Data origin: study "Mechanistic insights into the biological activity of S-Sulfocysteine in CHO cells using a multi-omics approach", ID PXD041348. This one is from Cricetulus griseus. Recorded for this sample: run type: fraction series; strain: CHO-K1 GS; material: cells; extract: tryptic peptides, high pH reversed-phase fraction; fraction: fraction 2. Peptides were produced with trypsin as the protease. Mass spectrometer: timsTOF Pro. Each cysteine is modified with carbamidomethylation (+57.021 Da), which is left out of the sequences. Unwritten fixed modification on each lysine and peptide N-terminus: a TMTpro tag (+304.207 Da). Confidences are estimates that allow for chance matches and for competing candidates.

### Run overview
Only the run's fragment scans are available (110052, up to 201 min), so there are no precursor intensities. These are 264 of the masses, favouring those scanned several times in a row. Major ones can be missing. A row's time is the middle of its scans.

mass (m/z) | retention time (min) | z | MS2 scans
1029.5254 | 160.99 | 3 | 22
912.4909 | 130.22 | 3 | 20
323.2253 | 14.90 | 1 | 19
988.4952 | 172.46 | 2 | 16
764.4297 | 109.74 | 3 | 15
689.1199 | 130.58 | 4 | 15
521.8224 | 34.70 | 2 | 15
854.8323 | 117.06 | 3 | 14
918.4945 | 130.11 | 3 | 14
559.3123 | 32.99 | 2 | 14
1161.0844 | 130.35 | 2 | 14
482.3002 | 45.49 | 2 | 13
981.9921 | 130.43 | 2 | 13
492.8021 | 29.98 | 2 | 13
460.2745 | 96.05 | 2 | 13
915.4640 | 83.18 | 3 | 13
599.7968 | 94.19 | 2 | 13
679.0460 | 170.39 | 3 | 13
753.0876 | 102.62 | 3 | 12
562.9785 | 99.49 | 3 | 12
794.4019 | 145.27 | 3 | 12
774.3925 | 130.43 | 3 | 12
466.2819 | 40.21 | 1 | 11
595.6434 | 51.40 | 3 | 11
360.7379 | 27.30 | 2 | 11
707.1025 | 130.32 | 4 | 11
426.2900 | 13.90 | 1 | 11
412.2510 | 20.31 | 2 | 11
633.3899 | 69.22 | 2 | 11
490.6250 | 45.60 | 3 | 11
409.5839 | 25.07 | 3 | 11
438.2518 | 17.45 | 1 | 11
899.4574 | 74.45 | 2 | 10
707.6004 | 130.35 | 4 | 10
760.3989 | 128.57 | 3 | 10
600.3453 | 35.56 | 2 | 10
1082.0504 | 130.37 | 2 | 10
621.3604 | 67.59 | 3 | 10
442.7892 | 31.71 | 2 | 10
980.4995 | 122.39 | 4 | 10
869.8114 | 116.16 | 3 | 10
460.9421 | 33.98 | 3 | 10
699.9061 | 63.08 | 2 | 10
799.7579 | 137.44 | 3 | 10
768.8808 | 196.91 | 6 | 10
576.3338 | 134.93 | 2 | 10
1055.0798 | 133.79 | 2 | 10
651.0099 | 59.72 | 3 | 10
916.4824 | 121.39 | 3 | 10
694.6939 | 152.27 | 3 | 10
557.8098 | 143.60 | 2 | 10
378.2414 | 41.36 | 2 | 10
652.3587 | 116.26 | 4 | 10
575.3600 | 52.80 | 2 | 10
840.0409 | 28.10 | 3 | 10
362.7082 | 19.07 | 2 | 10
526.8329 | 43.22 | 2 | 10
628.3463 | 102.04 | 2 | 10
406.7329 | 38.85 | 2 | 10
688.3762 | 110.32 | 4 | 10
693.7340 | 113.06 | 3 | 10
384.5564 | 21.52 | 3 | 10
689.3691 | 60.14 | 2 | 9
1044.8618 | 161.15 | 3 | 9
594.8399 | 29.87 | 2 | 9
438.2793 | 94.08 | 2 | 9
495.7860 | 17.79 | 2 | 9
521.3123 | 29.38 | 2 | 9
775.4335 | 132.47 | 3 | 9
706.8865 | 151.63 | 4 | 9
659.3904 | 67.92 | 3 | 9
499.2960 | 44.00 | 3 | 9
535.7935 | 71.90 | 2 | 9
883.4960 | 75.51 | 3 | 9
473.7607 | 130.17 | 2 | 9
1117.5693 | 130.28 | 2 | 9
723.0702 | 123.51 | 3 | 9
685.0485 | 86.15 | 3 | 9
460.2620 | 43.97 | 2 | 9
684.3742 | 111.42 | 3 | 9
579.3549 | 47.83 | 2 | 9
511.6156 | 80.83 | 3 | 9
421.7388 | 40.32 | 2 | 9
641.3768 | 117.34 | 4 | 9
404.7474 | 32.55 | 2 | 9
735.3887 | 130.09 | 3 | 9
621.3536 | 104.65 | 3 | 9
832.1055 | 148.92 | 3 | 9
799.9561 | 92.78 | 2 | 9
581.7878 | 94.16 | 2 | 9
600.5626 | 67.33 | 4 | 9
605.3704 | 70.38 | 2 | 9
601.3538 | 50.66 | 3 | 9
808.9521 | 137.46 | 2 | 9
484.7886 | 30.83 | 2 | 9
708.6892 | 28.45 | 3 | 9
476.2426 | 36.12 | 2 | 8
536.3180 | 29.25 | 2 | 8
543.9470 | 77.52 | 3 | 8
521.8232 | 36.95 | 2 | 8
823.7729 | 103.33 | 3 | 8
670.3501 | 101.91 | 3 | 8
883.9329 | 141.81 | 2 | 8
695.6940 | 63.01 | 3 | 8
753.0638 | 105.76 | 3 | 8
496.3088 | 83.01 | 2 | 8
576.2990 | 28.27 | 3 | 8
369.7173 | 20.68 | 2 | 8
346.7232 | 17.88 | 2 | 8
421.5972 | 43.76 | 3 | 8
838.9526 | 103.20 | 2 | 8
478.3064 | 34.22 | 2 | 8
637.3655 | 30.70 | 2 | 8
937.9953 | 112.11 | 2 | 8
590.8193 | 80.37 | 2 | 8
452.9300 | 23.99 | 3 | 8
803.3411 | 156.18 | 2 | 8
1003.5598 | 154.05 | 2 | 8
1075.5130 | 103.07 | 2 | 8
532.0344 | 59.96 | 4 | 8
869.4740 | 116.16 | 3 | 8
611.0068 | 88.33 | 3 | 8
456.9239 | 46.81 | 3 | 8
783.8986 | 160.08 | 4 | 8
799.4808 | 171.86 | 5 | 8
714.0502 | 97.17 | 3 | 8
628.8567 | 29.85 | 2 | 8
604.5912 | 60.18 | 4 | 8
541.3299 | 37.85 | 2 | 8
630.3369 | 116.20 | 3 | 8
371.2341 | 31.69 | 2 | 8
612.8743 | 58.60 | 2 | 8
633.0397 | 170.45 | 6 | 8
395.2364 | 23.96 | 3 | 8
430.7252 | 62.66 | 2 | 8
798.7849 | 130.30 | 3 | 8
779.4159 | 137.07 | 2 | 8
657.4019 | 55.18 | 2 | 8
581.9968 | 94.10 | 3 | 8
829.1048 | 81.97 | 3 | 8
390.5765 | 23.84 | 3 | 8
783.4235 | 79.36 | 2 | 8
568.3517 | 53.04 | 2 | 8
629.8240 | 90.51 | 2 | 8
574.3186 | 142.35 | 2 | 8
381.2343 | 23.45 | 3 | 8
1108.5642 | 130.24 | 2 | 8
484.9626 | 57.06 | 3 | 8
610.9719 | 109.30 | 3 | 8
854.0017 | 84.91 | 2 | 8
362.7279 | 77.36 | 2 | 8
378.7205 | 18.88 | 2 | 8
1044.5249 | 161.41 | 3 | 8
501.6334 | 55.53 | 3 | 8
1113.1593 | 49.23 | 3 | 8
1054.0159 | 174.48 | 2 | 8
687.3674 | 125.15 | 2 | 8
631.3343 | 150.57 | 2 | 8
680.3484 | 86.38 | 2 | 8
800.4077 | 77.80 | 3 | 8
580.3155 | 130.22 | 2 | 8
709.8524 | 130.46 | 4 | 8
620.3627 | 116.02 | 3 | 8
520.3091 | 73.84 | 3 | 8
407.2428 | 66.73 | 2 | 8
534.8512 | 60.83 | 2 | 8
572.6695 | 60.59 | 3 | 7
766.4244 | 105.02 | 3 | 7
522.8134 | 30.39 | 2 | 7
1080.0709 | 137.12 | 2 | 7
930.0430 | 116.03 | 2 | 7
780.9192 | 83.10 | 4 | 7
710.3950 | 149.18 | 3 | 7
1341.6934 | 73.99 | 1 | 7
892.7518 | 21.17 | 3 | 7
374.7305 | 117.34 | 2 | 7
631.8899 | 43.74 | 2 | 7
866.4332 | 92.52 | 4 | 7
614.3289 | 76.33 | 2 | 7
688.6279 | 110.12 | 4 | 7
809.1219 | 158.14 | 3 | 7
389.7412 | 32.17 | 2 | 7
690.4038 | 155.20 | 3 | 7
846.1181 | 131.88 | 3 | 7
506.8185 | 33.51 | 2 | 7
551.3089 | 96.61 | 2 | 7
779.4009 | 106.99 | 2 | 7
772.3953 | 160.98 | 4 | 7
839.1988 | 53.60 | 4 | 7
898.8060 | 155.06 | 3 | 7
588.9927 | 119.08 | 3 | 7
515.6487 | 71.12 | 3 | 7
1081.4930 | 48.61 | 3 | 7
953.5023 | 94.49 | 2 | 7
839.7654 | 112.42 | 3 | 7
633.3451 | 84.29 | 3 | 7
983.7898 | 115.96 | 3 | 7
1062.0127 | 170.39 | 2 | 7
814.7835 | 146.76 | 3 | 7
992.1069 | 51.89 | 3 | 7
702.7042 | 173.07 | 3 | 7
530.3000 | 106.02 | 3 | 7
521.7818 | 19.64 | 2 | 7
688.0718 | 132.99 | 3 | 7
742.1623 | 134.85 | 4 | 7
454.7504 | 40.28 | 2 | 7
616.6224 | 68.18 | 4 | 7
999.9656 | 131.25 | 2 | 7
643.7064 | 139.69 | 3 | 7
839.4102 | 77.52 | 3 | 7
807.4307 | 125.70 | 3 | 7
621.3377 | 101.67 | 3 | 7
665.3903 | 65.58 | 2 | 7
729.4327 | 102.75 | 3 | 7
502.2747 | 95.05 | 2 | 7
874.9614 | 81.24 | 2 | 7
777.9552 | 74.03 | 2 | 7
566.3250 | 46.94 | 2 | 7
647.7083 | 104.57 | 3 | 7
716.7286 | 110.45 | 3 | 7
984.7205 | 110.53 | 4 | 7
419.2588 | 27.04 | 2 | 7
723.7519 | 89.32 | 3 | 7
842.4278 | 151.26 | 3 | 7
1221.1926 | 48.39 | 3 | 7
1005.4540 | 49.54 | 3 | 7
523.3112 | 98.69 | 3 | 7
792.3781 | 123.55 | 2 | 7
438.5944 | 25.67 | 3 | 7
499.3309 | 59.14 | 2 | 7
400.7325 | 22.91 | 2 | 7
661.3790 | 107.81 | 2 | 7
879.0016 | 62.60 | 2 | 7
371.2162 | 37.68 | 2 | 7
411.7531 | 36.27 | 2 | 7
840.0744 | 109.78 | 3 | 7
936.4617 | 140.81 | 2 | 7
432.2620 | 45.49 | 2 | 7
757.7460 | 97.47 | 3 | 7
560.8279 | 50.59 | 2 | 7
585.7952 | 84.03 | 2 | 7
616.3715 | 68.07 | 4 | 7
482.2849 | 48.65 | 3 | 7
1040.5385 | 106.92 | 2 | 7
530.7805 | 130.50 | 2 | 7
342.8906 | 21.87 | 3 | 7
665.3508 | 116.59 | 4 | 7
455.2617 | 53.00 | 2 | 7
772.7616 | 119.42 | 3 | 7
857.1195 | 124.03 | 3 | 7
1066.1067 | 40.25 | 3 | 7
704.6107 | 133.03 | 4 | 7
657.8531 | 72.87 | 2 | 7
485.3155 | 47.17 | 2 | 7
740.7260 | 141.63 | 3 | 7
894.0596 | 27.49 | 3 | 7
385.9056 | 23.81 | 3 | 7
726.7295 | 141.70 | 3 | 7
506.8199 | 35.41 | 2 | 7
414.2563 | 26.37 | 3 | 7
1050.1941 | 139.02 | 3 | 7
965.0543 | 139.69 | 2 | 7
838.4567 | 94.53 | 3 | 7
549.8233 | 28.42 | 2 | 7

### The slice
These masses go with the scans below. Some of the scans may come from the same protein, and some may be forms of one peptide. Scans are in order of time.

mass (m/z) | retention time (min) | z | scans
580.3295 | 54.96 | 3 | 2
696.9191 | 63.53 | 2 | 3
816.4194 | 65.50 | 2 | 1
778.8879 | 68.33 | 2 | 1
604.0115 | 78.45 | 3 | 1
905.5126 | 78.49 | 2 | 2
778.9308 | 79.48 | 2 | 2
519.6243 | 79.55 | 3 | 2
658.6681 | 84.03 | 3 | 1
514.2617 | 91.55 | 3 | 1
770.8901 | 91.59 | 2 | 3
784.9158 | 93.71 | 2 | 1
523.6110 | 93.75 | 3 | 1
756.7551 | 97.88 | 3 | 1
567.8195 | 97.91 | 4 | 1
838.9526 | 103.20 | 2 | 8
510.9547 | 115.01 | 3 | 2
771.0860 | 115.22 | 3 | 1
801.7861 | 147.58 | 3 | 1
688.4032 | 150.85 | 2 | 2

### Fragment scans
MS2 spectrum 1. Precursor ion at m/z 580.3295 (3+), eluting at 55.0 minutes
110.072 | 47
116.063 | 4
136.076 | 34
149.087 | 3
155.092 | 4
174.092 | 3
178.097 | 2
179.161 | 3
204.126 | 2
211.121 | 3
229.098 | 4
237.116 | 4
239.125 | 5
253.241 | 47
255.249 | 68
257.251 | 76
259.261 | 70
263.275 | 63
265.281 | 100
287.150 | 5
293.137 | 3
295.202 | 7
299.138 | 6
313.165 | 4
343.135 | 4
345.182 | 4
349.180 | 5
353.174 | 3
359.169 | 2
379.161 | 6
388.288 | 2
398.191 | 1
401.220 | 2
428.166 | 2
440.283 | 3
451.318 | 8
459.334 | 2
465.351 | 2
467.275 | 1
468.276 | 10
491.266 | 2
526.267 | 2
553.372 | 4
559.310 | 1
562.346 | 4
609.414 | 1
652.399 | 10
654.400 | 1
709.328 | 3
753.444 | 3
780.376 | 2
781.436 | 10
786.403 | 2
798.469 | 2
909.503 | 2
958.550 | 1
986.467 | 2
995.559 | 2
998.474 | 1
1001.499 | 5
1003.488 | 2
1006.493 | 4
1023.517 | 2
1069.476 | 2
Matched peaks: 451.32 = y1, 958.55 = y5, 468.28 = b1, 652.40 = b3, 781.44 = b4, 909.50 = b5, 562.35 = y2-NH3, 440.28 = a1, 553.37 = a2, 753.44 = a4, 110.07 = immonium H, 136.08 = immonium Y
ID: YLAEQNHQK (98%)
From: Prosaposin (Psap, A0A9J7J6G5)

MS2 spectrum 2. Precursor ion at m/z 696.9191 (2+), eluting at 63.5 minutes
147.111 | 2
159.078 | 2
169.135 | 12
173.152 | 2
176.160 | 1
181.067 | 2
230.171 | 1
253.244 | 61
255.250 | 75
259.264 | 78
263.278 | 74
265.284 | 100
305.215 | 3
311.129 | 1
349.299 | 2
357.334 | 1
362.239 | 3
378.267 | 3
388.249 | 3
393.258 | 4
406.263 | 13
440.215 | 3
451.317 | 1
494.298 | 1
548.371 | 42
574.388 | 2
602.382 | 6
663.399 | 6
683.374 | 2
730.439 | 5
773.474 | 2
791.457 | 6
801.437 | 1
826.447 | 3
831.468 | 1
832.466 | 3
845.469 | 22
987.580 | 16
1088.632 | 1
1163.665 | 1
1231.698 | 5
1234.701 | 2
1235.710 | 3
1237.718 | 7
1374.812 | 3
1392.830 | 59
Matched peaks: 451.32 = y1, 548.37 = y2, 663.40 = y3, 791.46 = y4, 987.58 = y6, 494.30 = y6 2+, 406.26 = b1, 602.38 = b3, 730.44 = b4, 845.47 = b5, 378.27 = a1, 574.39 = a3, 1392.83 = precursor, 305.22 = tag ion
ID: TPVQDPK (98%)
From: Prosaposin (Psap, A0A9J7J6G5)

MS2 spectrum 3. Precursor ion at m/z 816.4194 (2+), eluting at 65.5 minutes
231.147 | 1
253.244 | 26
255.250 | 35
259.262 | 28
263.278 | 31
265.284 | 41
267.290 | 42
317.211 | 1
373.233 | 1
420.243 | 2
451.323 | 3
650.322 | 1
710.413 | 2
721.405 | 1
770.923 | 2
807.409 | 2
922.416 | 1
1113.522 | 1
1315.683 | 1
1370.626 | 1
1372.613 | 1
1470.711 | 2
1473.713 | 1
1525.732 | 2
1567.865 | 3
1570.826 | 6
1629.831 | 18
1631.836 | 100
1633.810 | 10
Matched peaks: 451.32 = y1, 710.41 = y3, 1113.52 = y6, 420.24 = b1, 807.41 = b4, 922.42 = b5, 1631.84 = precursor
ID: DVCQDCVK (70%)
From: Prosaposin (Psap, A0A9J7J6G5), if the peptide is right

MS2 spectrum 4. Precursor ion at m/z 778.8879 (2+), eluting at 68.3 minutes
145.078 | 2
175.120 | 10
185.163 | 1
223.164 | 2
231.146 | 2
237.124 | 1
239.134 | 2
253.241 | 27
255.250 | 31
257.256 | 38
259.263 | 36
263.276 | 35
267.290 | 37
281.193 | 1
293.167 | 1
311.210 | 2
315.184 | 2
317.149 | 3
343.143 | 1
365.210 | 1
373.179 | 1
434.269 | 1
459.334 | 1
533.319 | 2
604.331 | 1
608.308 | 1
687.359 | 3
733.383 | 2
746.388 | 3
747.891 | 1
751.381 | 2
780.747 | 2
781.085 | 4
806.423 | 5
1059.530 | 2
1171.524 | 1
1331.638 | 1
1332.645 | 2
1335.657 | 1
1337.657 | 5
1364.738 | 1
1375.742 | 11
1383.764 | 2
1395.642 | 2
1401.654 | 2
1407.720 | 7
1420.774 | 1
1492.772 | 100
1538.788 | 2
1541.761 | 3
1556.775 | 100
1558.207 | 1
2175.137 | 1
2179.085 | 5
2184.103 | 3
Matched peaks: 175.12 = y1, 604.33 = y5, 533.32 = b2, 806.42 = b5, 687.36 = y6-CH4SO, 1059.53 = y10-CH4SO, 1556.78 = precursor
ID: EVSADM(+15.99)CGVIR (90%)
From: Prosaposin (Psap, A0A9J7J6G5)

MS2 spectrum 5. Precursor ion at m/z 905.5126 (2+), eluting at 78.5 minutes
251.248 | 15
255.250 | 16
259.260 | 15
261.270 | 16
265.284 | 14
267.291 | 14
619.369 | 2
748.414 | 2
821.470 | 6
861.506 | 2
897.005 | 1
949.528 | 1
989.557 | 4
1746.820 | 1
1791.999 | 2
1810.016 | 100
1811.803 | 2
Matched peaks: 821.47 = y5, 949.53 = y6, 619.37 = b3, 748.41 = b4, 861.51 = b5, 989.56 = b6, 897.01 = precursor-NH3 2+, 1810.02 = precursor
ID: NTVELQPESGK (90%)
From: Protein phosphatase 1G (Ppm1g, A0A8C2ME51)

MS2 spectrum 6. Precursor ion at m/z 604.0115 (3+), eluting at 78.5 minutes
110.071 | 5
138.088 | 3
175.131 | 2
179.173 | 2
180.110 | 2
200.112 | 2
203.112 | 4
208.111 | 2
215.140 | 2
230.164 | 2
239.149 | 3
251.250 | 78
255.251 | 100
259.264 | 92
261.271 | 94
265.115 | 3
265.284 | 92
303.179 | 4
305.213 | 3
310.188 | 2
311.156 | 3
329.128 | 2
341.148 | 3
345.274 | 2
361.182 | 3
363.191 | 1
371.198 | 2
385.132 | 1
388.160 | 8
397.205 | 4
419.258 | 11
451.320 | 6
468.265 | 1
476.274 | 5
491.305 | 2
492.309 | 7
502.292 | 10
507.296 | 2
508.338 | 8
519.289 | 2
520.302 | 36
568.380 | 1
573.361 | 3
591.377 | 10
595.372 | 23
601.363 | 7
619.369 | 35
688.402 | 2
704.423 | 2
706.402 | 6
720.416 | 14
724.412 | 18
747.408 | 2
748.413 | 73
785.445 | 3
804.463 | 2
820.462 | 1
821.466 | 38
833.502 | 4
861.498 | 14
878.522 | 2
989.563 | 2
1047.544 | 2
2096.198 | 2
Same neutral mass as scan 5, at another charge and at about the same time. Recurring here: that scan's b3, b4, b5, b6 and y5.
Matched peaks: 451.32 = y1, 508.34 = y2, 595.37 = y3, 724.41 = y4, 821.47 = y5, 419.26 = b1, 520.30 = b2, 619.37 = b3, 748.41 = b4, 861.50 = b5, 989.56 = b6, 706.40 = y4-H2O, 502.29 = b2-H2O, 601.36 = b3-H2O, 492.31 = a2, 591.38 = a3, 720.42 = a4, 833.50 = a5, 305.21 = tag ion
ID: NTVELQPESGK (99%)
From: Protein phosphatase 1G (Ppm1g, A0A8C2ME51)

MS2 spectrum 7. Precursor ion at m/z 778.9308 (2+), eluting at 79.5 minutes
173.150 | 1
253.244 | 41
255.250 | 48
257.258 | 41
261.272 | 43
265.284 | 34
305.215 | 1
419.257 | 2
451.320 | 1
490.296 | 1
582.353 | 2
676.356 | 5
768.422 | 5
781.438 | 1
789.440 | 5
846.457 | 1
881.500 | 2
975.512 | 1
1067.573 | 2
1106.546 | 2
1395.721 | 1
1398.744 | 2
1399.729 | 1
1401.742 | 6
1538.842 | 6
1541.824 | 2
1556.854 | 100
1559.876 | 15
Matched peaks: 451.32 = y1, 582.35 = y2, 768.42 = y4, 881.50 = y5, 1067.57 = y7, 419.26 = b1, 490.30 = b2, 676.36 = b4, 789.44 = b5, 846.46 = b6, 975.51 = b7, 1106.55 = b8, 1556.85 = precursor, 305.22 = tag ion
ID: NAGEIGEMK (90%)
From: Y box protein 3 (A0A8C2MGZ1)

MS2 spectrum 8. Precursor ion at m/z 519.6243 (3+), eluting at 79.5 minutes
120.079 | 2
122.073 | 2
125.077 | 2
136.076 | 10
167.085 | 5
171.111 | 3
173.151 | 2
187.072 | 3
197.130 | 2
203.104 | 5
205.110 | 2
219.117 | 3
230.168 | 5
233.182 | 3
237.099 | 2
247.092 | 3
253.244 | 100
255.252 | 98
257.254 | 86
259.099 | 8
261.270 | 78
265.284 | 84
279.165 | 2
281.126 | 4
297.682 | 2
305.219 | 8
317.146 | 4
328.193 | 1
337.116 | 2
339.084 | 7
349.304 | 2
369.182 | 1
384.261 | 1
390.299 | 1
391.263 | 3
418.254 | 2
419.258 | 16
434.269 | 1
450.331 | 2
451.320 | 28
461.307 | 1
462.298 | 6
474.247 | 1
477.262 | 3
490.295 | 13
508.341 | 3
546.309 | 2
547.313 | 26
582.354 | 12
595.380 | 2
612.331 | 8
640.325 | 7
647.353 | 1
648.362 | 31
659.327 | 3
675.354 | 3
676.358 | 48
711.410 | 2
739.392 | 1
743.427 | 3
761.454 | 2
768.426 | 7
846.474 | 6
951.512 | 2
Same neutral mass as scan 7, in a different charge state and at about the same time. Recurring here: that scan's b1, b2, b4, b6, y1, y2 and y4.
Matched peaks: 451.32 = y1, 582.35 = y2, 711.41 = y3, 768.43 = y4, 419.26 = b1, 490.30 = b2, 547.31 = b3, 676.36 = b4, 846.47 = b6, 659.33 = b4-NH3, 391.26 = a1, 462.30 = a2, 648.36 = a4
ID: NAGEIGEMK (99%)
From: Y box protein 3 (A0A8C2MGZ1)

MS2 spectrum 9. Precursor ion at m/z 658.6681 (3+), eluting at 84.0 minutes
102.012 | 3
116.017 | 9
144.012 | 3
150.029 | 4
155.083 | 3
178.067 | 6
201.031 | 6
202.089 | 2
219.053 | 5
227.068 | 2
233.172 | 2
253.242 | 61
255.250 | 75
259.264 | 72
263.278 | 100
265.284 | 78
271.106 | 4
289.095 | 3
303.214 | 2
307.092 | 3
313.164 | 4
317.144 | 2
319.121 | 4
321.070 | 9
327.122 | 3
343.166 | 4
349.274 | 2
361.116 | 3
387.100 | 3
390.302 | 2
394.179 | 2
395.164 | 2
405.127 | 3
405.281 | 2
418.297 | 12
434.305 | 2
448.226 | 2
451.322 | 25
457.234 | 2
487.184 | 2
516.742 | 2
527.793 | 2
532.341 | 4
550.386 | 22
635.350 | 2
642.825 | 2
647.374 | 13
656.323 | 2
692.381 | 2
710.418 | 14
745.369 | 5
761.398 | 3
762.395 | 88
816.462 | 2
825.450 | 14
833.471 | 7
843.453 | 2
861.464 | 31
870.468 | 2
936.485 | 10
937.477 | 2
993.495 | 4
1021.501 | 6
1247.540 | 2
Matched peaks: 451.32 = y1, 550.39 = y2, 710.42 = y3, 825.45 = y4, 418.30 = b1, 532.34 = b2, 647.37 = b3, 762.40 = b4, 861.46 = b5, 1021.50 = b6, 936.49 = y5-NH3, 745.37 = b4-NH3, 843.45 = b5-H2O, 1247.54 = b8-NH3, 390.30 = a1, 833.47 = a5, 993.50 = a6
ID: INDDVCQDCVK (99%)
From: Prosaposin (Psap, A0A9J7J6G5)

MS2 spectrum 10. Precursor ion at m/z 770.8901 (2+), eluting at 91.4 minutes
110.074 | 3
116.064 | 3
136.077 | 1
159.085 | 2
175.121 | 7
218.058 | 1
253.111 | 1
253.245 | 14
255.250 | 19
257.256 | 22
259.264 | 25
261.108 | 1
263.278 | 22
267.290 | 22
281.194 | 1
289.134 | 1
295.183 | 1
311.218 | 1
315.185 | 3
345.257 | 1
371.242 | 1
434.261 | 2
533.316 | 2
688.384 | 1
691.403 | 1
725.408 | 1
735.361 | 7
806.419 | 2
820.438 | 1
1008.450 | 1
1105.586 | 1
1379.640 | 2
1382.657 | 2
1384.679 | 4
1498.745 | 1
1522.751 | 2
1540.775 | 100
Relative to scan 4, the neutral mass is about 16.00 Da lighter. Recurring here: scan 4's b2, b5 and y1.
Matched peaks: 175.12 = y1, 735.36 = y6, 1008.45 = y9, 434.26 = b1, 533.32 = b2, 691.40 = b4, 806.42 = b5, 1540.78 = precursor
ID: EVSADMCGVIR (90%)
From: Prosaposin (Psap, A0A9J7J6G5)

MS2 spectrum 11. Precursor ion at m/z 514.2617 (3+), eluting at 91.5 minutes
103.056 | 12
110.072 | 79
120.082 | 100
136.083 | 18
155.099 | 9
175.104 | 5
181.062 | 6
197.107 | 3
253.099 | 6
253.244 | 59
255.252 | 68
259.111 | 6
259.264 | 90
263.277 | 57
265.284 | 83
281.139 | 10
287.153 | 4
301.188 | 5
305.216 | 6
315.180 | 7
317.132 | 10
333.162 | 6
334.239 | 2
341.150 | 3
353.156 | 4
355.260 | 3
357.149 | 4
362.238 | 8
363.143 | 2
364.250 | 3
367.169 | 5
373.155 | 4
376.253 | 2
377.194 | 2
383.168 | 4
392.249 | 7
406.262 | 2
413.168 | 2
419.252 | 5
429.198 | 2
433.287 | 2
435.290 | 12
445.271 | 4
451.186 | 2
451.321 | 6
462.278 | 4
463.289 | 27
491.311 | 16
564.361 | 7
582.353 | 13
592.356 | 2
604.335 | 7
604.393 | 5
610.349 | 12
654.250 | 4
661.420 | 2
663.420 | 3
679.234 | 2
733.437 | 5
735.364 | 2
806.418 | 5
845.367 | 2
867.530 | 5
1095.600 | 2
Matched peaks: 604.34 = y5, 735.36 = y6, 806.42 = b5, 406.26 = a1, 592.36 = a3, 305.22 = tag ion
ID: EVSADMCGVIR (45%)
From: Prosaposin (Psap, A0A9J7J6G5), if the peptide is right

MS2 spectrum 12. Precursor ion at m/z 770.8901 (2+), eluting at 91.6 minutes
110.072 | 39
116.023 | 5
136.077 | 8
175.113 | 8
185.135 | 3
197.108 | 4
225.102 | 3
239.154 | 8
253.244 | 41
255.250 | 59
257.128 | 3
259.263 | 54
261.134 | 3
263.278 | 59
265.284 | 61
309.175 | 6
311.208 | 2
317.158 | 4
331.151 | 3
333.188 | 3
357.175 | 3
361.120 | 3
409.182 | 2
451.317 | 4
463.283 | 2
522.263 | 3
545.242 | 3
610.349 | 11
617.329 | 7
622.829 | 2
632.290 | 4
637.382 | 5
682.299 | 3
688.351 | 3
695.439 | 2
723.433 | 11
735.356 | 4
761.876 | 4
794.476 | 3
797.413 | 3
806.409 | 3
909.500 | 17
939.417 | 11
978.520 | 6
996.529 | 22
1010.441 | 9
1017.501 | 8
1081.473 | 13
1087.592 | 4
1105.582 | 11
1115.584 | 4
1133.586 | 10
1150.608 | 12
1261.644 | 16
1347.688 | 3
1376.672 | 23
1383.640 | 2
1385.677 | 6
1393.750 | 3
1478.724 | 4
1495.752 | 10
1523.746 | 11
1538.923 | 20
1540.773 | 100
Matched peaks: 735.36 = y6, 806.41 = b5, 761.88 = precursor-H2O 2+, 1540.77 = precursor
ID: EVSADMCGVIR (45%); or SEREEASSWR (5%)
More than one peptide fits the precursor and some of the fragments.
From: Prosaposin (Psap, A0A9J7J6G5), if the peptide is right

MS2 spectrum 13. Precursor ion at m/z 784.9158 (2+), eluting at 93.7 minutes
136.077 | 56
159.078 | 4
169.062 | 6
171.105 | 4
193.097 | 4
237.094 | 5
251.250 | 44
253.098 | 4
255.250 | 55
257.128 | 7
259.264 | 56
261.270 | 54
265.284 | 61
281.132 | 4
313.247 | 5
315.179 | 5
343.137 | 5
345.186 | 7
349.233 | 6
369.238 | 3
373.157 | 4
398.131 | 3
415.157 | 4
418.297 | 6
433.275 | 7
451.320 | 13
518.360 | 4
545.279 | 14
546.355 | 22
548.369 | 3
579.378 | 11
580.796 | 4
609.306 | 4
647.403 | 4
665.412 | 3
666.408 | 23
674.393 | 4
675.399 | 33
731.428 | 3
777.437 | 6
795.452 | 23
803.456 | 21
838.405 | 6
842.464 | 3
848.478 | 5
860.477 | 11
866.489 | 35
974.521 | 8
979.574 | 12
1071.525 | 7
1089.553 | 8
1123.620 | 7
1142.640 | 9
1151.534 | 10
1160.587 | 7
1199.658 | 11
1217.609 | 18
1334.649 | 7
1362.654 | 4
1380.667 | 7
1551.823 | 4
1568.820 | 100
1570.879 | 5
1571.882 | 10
Matched peaks: 838.41 = y7, 1151.53 = y10, 418.30 = b1, 731.43 = b4, 1568.82 = precursor, 136.08 = immonium Y
ID: LPTDVTAYDNR (60%)
From: NudC domain-containing protein 1 (Nudcd1, A0A9J7GJA2), if the peptide is right

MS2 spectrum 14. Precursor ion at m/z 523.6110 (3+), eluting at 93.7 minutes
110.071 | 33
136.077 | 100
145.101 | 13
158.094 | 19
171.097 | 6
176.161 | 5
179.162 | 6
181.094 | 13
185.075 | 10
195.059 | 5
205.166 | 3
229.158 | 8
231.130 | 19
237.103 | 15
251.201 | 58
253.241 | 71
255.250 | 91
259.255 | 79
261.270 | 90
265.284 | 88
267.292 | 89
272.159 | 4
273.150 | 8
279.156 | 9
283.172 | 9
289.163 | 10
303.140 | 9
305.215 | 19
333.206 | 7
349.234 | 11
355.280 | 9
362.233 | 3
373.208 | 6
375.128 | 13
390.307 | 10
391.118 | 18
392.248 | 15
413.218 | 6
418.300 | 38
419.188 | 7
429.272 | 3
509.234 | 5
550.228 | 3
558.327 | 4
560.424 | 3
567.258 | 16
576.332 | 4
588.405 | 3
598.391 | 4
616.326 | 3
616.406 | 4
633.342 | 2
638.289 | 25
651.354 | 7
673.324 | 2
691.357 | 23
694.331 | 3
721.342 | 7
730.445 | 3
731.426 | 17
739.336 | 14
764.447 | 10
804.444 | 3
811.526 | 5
Matched peaks: 289.16 = y2, 567.26 = y4, 638.29 = y5, 739.34 = y6, 418.30 = b1, 616.41 = b3, 731.43 = b4, 158.09 = y1-NH3, 550.23 = y4-NH3, 598.39 = b3-H2O, 390.31 = a1, 588.41 = a3, 272.16 = int. VTA, 136.08 = immonium Y, 305.22 = tag ion
ID: LPTDVTAYDNR (99%)
From: NudC domain-containing protein 1 (Nudcd1, A0A9J7GJA2)

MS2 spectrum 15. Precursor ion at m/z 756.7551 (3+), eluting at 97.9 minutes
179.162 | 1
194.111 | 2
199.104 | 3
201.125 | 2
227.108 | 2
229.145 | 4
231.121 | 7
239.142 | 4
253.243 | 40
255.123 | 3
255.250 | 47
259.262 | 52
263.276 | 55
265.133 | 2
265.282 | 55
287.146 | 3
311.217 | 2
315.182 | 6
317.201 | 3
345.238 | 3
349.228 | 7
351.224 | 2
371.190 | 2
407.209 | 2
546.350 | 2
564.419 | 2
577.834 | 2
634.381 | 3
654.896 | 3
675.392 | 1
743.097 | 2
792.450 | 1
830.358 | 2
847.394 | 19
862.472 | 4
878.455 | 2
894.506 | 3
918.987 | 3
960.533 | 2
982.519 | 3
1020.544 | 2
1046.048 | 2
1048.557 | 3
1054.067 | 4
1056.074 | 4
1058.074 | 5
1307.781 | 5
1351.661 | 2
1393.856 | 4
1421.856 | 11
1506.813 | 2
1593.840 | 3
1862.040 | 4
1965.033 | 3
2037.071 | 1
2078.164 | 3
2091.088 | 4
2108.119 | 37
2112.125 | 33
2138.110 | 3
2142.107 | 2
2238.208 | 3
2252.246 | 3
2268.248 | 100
Matched peaks: 407.21 = y3, 847.39 = y7, 1506.81 = y10, 1593.84 = y11, 546.35 = b2, 675.39 = b3, 654.90 = b6 2+, 1421.86 = b7, 1862.04 = b11, 830.36 = y7-NH3, 1393.86 = a7, 2268.25 = precursor
ID: QLESNKIPEVDMTR (90%)
From: Prosaposin (Psap, A0A9J7J6G5)

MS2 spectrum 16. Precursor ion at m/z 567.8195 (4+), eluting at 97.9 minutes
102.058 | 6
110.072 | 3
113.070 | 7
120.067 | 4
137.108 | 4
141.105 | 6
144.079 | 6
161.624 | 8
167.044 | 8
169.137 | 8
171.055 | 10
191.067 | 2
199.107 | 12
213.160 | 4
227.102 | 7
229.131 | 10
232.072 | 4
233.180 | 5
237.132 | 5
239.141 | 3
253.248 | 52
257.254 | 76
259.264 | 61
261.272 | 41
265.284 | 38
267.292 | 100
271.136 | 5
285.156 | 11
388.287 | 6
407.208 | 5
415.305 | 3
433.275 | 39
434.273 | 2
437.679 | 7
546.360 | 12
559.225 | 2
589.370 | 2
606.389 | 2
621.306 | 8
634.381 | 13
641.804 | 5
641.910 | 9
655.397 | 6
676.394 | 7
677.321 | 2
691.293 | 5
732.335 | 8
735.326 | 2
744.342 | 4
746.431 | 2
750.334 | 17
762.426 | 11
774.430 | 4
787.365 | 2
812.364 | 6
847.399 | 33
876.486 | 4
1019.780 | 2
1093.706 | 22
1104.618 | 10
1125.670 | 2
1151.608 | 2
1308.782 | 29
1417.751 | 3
The same neutral mass as scan 15, in a different charge state and at about the same time. The peaks in common include that scan's b2, y3 and y7.
Matched peaks: 407.21 = y3, 621.31 = y5, 847.40 = y7, 433.28 = b1, 546.36 = b2, 762.43 = b4, 876.49 = b5, 1308.78 = b6, 732.34 = y6-H2O
ID: QLESNKIPEVDMTR (99%)
From: Prosaposin (Psap, A0A9J7J6G5)

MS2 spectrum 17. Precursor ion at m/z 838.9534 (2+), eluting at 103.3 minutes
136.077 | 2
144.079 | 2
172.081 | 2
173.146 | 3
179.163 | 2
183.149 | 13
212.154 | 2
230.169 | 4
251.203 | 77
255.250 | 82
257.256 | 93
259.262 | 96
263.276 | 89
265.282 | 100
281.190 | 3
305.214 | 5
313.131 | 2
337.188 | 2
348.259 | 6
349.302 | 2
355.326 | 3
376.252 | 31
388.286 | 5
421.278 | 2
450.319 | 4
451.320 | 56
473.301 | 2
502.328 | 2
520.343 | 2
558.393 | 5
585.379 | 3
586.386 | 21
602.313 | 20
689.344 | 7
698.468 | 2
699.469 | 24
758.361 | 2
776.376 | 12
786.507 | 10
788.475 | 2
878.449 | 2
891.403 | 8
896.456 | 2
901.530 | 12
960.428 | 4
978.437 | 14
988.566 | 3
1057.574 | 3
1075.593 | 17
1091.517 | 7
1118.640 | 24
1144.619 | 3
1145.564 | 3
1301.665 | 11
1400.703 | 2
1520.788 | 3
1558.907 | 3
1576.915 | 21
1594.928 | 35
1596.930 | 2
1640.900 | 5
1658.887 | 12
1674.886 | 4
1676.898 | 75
Matched peaks: no ion series assigned
ID: unidentified

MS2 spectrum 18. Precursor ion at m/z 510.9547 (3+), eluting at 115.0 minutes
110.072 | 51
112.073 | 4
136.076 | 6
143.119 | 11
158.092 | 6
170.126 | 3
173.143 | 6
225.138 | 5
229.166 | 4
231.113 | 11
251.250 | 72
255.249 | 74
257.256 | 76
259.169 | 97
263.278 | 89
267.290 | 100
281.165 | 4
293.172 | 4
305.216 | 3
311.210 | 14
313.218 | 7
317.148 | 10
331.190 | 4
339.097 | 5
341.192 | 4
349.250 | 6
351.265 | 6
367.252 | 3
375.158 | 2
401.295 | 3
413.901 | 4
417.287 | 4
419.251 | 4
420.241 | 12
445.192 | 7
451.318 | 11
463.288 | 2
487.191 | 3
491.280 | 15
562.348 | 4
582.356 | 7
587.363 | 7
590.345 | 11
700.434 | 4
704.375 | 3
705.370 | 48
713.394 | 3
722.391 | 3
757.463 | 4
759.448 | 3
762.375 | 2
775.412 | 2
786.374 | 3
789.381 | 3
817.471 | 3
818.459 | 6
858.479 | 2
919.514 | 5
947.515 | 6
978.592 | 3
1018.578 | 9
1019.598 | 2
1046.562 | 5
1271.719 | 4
Matched peaks: 451.32 = y1, 582.36 = y2, 713.39 = y3, 420.24 = b1, 491.28 = b2, 590.35 = b3, 705.37 = b4, 818.46 = b5, 463.29 = a2, 562.35 = a3, 305.22 = tag ion
ID: DAVDLMMK (90%)
From: Prosaposin (Psap, A0A9J7J6G5)

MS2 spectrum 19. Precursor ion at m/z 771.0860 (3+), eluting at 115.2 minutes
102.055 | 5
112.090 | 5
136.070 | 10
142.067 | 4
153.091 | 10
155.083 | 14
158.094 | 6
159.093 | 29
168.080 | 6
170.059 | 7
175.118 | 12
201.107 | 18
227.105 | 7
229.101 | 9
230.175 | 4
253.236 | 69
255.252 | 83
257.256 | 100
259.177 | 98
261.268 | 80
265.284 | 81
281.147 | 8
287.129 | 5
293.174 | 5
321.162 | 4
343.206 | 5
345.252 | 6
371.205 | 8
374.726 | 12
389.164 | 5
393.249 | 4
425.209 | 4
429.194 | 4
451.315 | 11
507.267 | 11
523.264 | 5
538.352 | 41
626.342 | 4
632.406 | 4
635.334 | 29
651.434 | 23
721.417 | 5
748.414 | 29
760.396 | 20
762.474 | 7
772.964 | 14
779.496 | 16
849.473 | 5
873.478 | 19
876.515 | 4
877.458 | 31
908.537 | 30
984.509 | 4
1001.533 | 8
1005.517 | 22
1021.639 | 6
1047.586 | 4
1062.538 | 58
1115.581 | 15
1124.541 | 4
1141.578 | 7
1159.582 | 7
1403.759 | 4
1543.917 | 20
Matched peaks: 451.32 = y1, 538.35 = y2, 651.43 = y3, 779.50 = y4, 908.54 = y5, 507.27 = b2, 635.33 = b3, 748.41 = b4, 877.46 = b5, 1005.52 = b6, 1062.54 = b7, 1159.58 = b8, 762.47 = y4-NH3, 1141.58 = b8-H2O, 102.06 = immonium E
ID: SDQLEQGPMIEQLSK (99%)
From: Large ribosomal subunit protein mL42 (Mrpl42, A0A8C2LY61)

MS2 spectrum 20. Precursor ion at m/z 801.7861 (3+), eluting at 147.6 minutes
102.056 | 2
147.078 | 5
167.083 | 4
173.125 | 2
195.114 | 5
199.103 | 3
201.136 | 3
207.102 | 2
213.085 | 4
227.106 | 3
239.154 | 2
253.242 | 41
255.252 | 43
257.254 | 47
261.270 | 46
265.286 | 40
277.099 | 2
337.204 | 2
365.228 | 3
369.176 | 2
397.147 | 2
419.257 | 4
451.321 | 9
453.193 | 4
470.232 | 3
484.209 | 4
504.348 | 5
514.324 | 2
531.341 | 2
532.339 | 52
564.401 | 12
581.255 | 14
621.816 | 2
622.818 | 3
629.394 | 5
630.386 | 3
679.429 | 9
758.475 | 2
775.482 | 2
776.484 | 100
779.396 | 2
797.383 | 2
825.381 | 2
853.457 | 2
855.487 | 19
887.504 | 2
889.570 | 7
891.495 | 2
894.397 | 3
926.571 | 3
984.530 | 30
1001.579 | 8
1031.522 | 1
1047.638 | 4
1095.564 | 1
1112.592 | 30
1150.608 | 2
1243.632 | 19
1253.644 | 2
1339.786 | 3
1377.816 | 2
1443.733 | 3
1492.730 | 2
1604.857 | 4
Matched peaks: 451.32 = y1, 564.40 = y2, 679.43 = y3, 776.48 = y4, 889.57 = y5, 1047.64 = y7, 419.26 = b1, 532.34 = b2, 629.39 = b3, 855.49 = b5, 984.53 = b6, 1112.59 = b7, 1243.63 = b8, 1443.73 = b10, 758.48 = y4-H2O, 514.32 = b2-H2O, 1095.56 = b7-NH3, 504.35 = a2, 195.11 = int. PP, 213.09 = int. PD, 581.26 = int. PPEEQ, 102.06 = immonium E
ID: NLPPEEQMISALPDIK (99%)
From: Protein phosphatase 1G (Ppm1g, A0A8C2ME51)

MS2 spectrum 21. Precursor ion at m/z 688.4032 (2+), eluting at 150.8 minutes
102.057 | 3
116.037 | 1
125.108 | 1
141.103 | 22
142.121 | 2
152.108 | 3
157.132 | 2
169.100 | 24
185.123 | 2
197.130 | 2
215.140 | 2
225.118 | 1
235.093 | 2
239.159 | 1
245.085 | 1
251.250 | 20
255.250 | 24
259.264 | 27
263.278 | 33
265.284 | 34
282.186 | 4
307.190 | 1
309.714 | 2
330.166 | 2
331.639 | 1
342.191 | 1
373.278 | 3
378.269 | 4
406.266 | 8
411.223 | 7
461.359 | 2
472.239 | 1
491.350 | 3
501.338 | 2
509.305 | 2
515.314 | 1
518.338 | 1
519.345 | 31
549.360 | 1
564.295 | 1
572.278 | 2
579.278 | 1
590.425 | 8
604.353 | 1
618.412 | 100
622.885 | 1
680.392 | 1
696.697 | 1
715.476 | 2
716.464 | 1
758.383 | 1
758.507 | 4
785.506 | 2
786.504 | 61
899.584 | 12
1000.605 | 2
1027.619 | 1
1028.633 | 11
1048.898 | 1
Matched peaks: 235.09 = y2, 758.38 = y7, 406.27 = b1, 519.35 = b2, 618.41 = b3, 715.48 = b4, 786.50 = b5, 899.58 = b6, 1028.63 = b7, 330.17 = y3-H2O, 501.34 = b2-H2O, 378.27 = a1, 491.35 = a2, 590.43 = a3, 758.51 = a5, 197.13 = int. VP, 215.14 = int. LT, 411.22 = int. PALE
ID: TLVPALELTD (99%)
From: Prosaposin (Psap, A0A9J7J6G5)

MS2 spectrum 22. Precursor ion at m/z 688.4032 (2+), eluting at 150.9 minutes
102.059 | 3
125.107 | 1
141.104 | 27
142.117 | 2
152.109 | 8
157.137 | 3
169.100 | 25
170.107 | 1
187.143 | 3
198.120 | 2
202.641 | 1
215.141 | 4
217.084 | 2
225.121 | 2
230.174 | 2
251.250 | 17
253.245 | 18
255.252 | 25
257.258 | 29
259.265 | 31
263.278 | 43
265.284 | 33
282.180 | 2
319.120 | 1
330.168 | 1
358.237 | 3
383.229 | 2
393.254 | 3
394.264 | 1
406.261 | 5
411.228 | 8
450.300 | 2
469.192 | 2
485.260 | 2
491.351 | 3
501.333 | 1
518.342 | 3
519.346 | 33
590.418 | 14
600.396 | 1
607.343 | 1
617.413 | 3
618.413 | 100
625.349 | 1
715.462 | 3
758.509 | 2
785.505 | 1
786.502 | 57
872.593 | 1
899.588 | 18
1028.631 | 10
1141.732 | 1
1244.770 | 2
The same precursor as scan 21 and at about the same time. Shared peaks include scan 21's b1, b2, b3, b4, b5, b6 and b7.
Matched peaks: 406.26 = b1, 519.35 = b2, 618.41 = b3, 715.46 = b4, 786.50 = b5, 899.59 = b6, 1028.63 = b7, 217.08 = y2-H2O, 330.17 = y3-H2O, 501.33 = b2-H2O, 491.35 = a2, 590.42 = a3, 758.51 = a5, 282.18 = int. PAL
ID: TLVPALELTD (99%)
From: Prosaposin (Psap, A0A9J7J6G5)

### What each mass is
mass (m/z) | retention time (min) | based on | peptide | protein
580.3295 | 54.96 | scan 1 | YLAEQNHQK | Psap
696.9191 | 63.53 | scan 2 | TPVQDPK | Psap
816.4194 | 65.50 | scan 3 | DVCQDCVK (uncertain) | Psap, if the peptide is right
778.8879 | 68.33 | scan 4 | EVSADM(+15.99)CGVIR | Psap
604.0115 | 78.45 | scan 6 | NTVELQPESGK | Ppm1g
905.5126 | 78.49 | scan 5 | NTVELQPESGK | Ppm1g
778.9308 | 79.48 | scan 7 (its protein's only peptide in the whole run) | NAGEIGEMK | Y box protein 3 (A0A8C2MGZ1) (rests on one peptide)
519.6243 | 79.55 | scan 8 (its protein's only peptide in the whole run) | NAGEIGEMK | Y box protein 3 (A0A8C2MGZ1) (rests on one peptide)
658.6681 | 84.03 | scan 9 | INDDVCQDCVK | Psap
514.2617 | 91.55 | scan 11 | EVSADMCGVIR (only a guess) | Psap, if the peptide is right
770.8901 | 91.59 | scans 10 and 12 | EVSADMCGVIR | Psap
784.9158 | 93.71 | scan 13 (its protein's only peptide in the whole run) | LPTDVTAYDNR (uncertain) | Nudcd1, if the peptide is right (rests on one peptide)
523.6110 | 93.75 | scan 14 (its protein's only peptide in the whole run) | LPTDVTAYDNR | Nudcd1 (rests on one peptide)
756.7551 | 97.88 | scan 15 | QLESNKIPEVDMTR | Psap
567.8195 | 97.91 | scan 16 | QLESNKIPEVDMTR | Psap
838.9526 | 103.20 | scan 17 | unassigned | -
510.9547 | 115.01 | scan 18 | DAVDLMMK | Psap
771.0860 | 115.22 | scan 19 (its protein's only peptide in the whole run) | SDQLEQGPMIEQLSK | Mrpl42 (rests on one peptide)
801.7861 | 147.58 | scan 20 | NLPPEEQMISALPDIK | Ppm1g
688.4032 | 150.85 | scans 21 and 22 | TLVPALELTD | Psap

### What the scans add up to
- Scans 1, 2, 4, 9, 10, 15, 16, 18, 21 and 22: 7 peptides of Prosaposin (Psap, A0A9J7J6G5). These scans cover residues 17-23, 144-166, 193-203, 284-293, 321-328 and 363-373 of its 530 residues. Scans 3, 11 and 12 may belong here too.
- Scans 5, 6 and 20: 2 peptides of Protein phosphatase 1G (Ppm1g, A0A8C2ME51). These scans cover residues 415-430 and 514-524 of its 550 residues.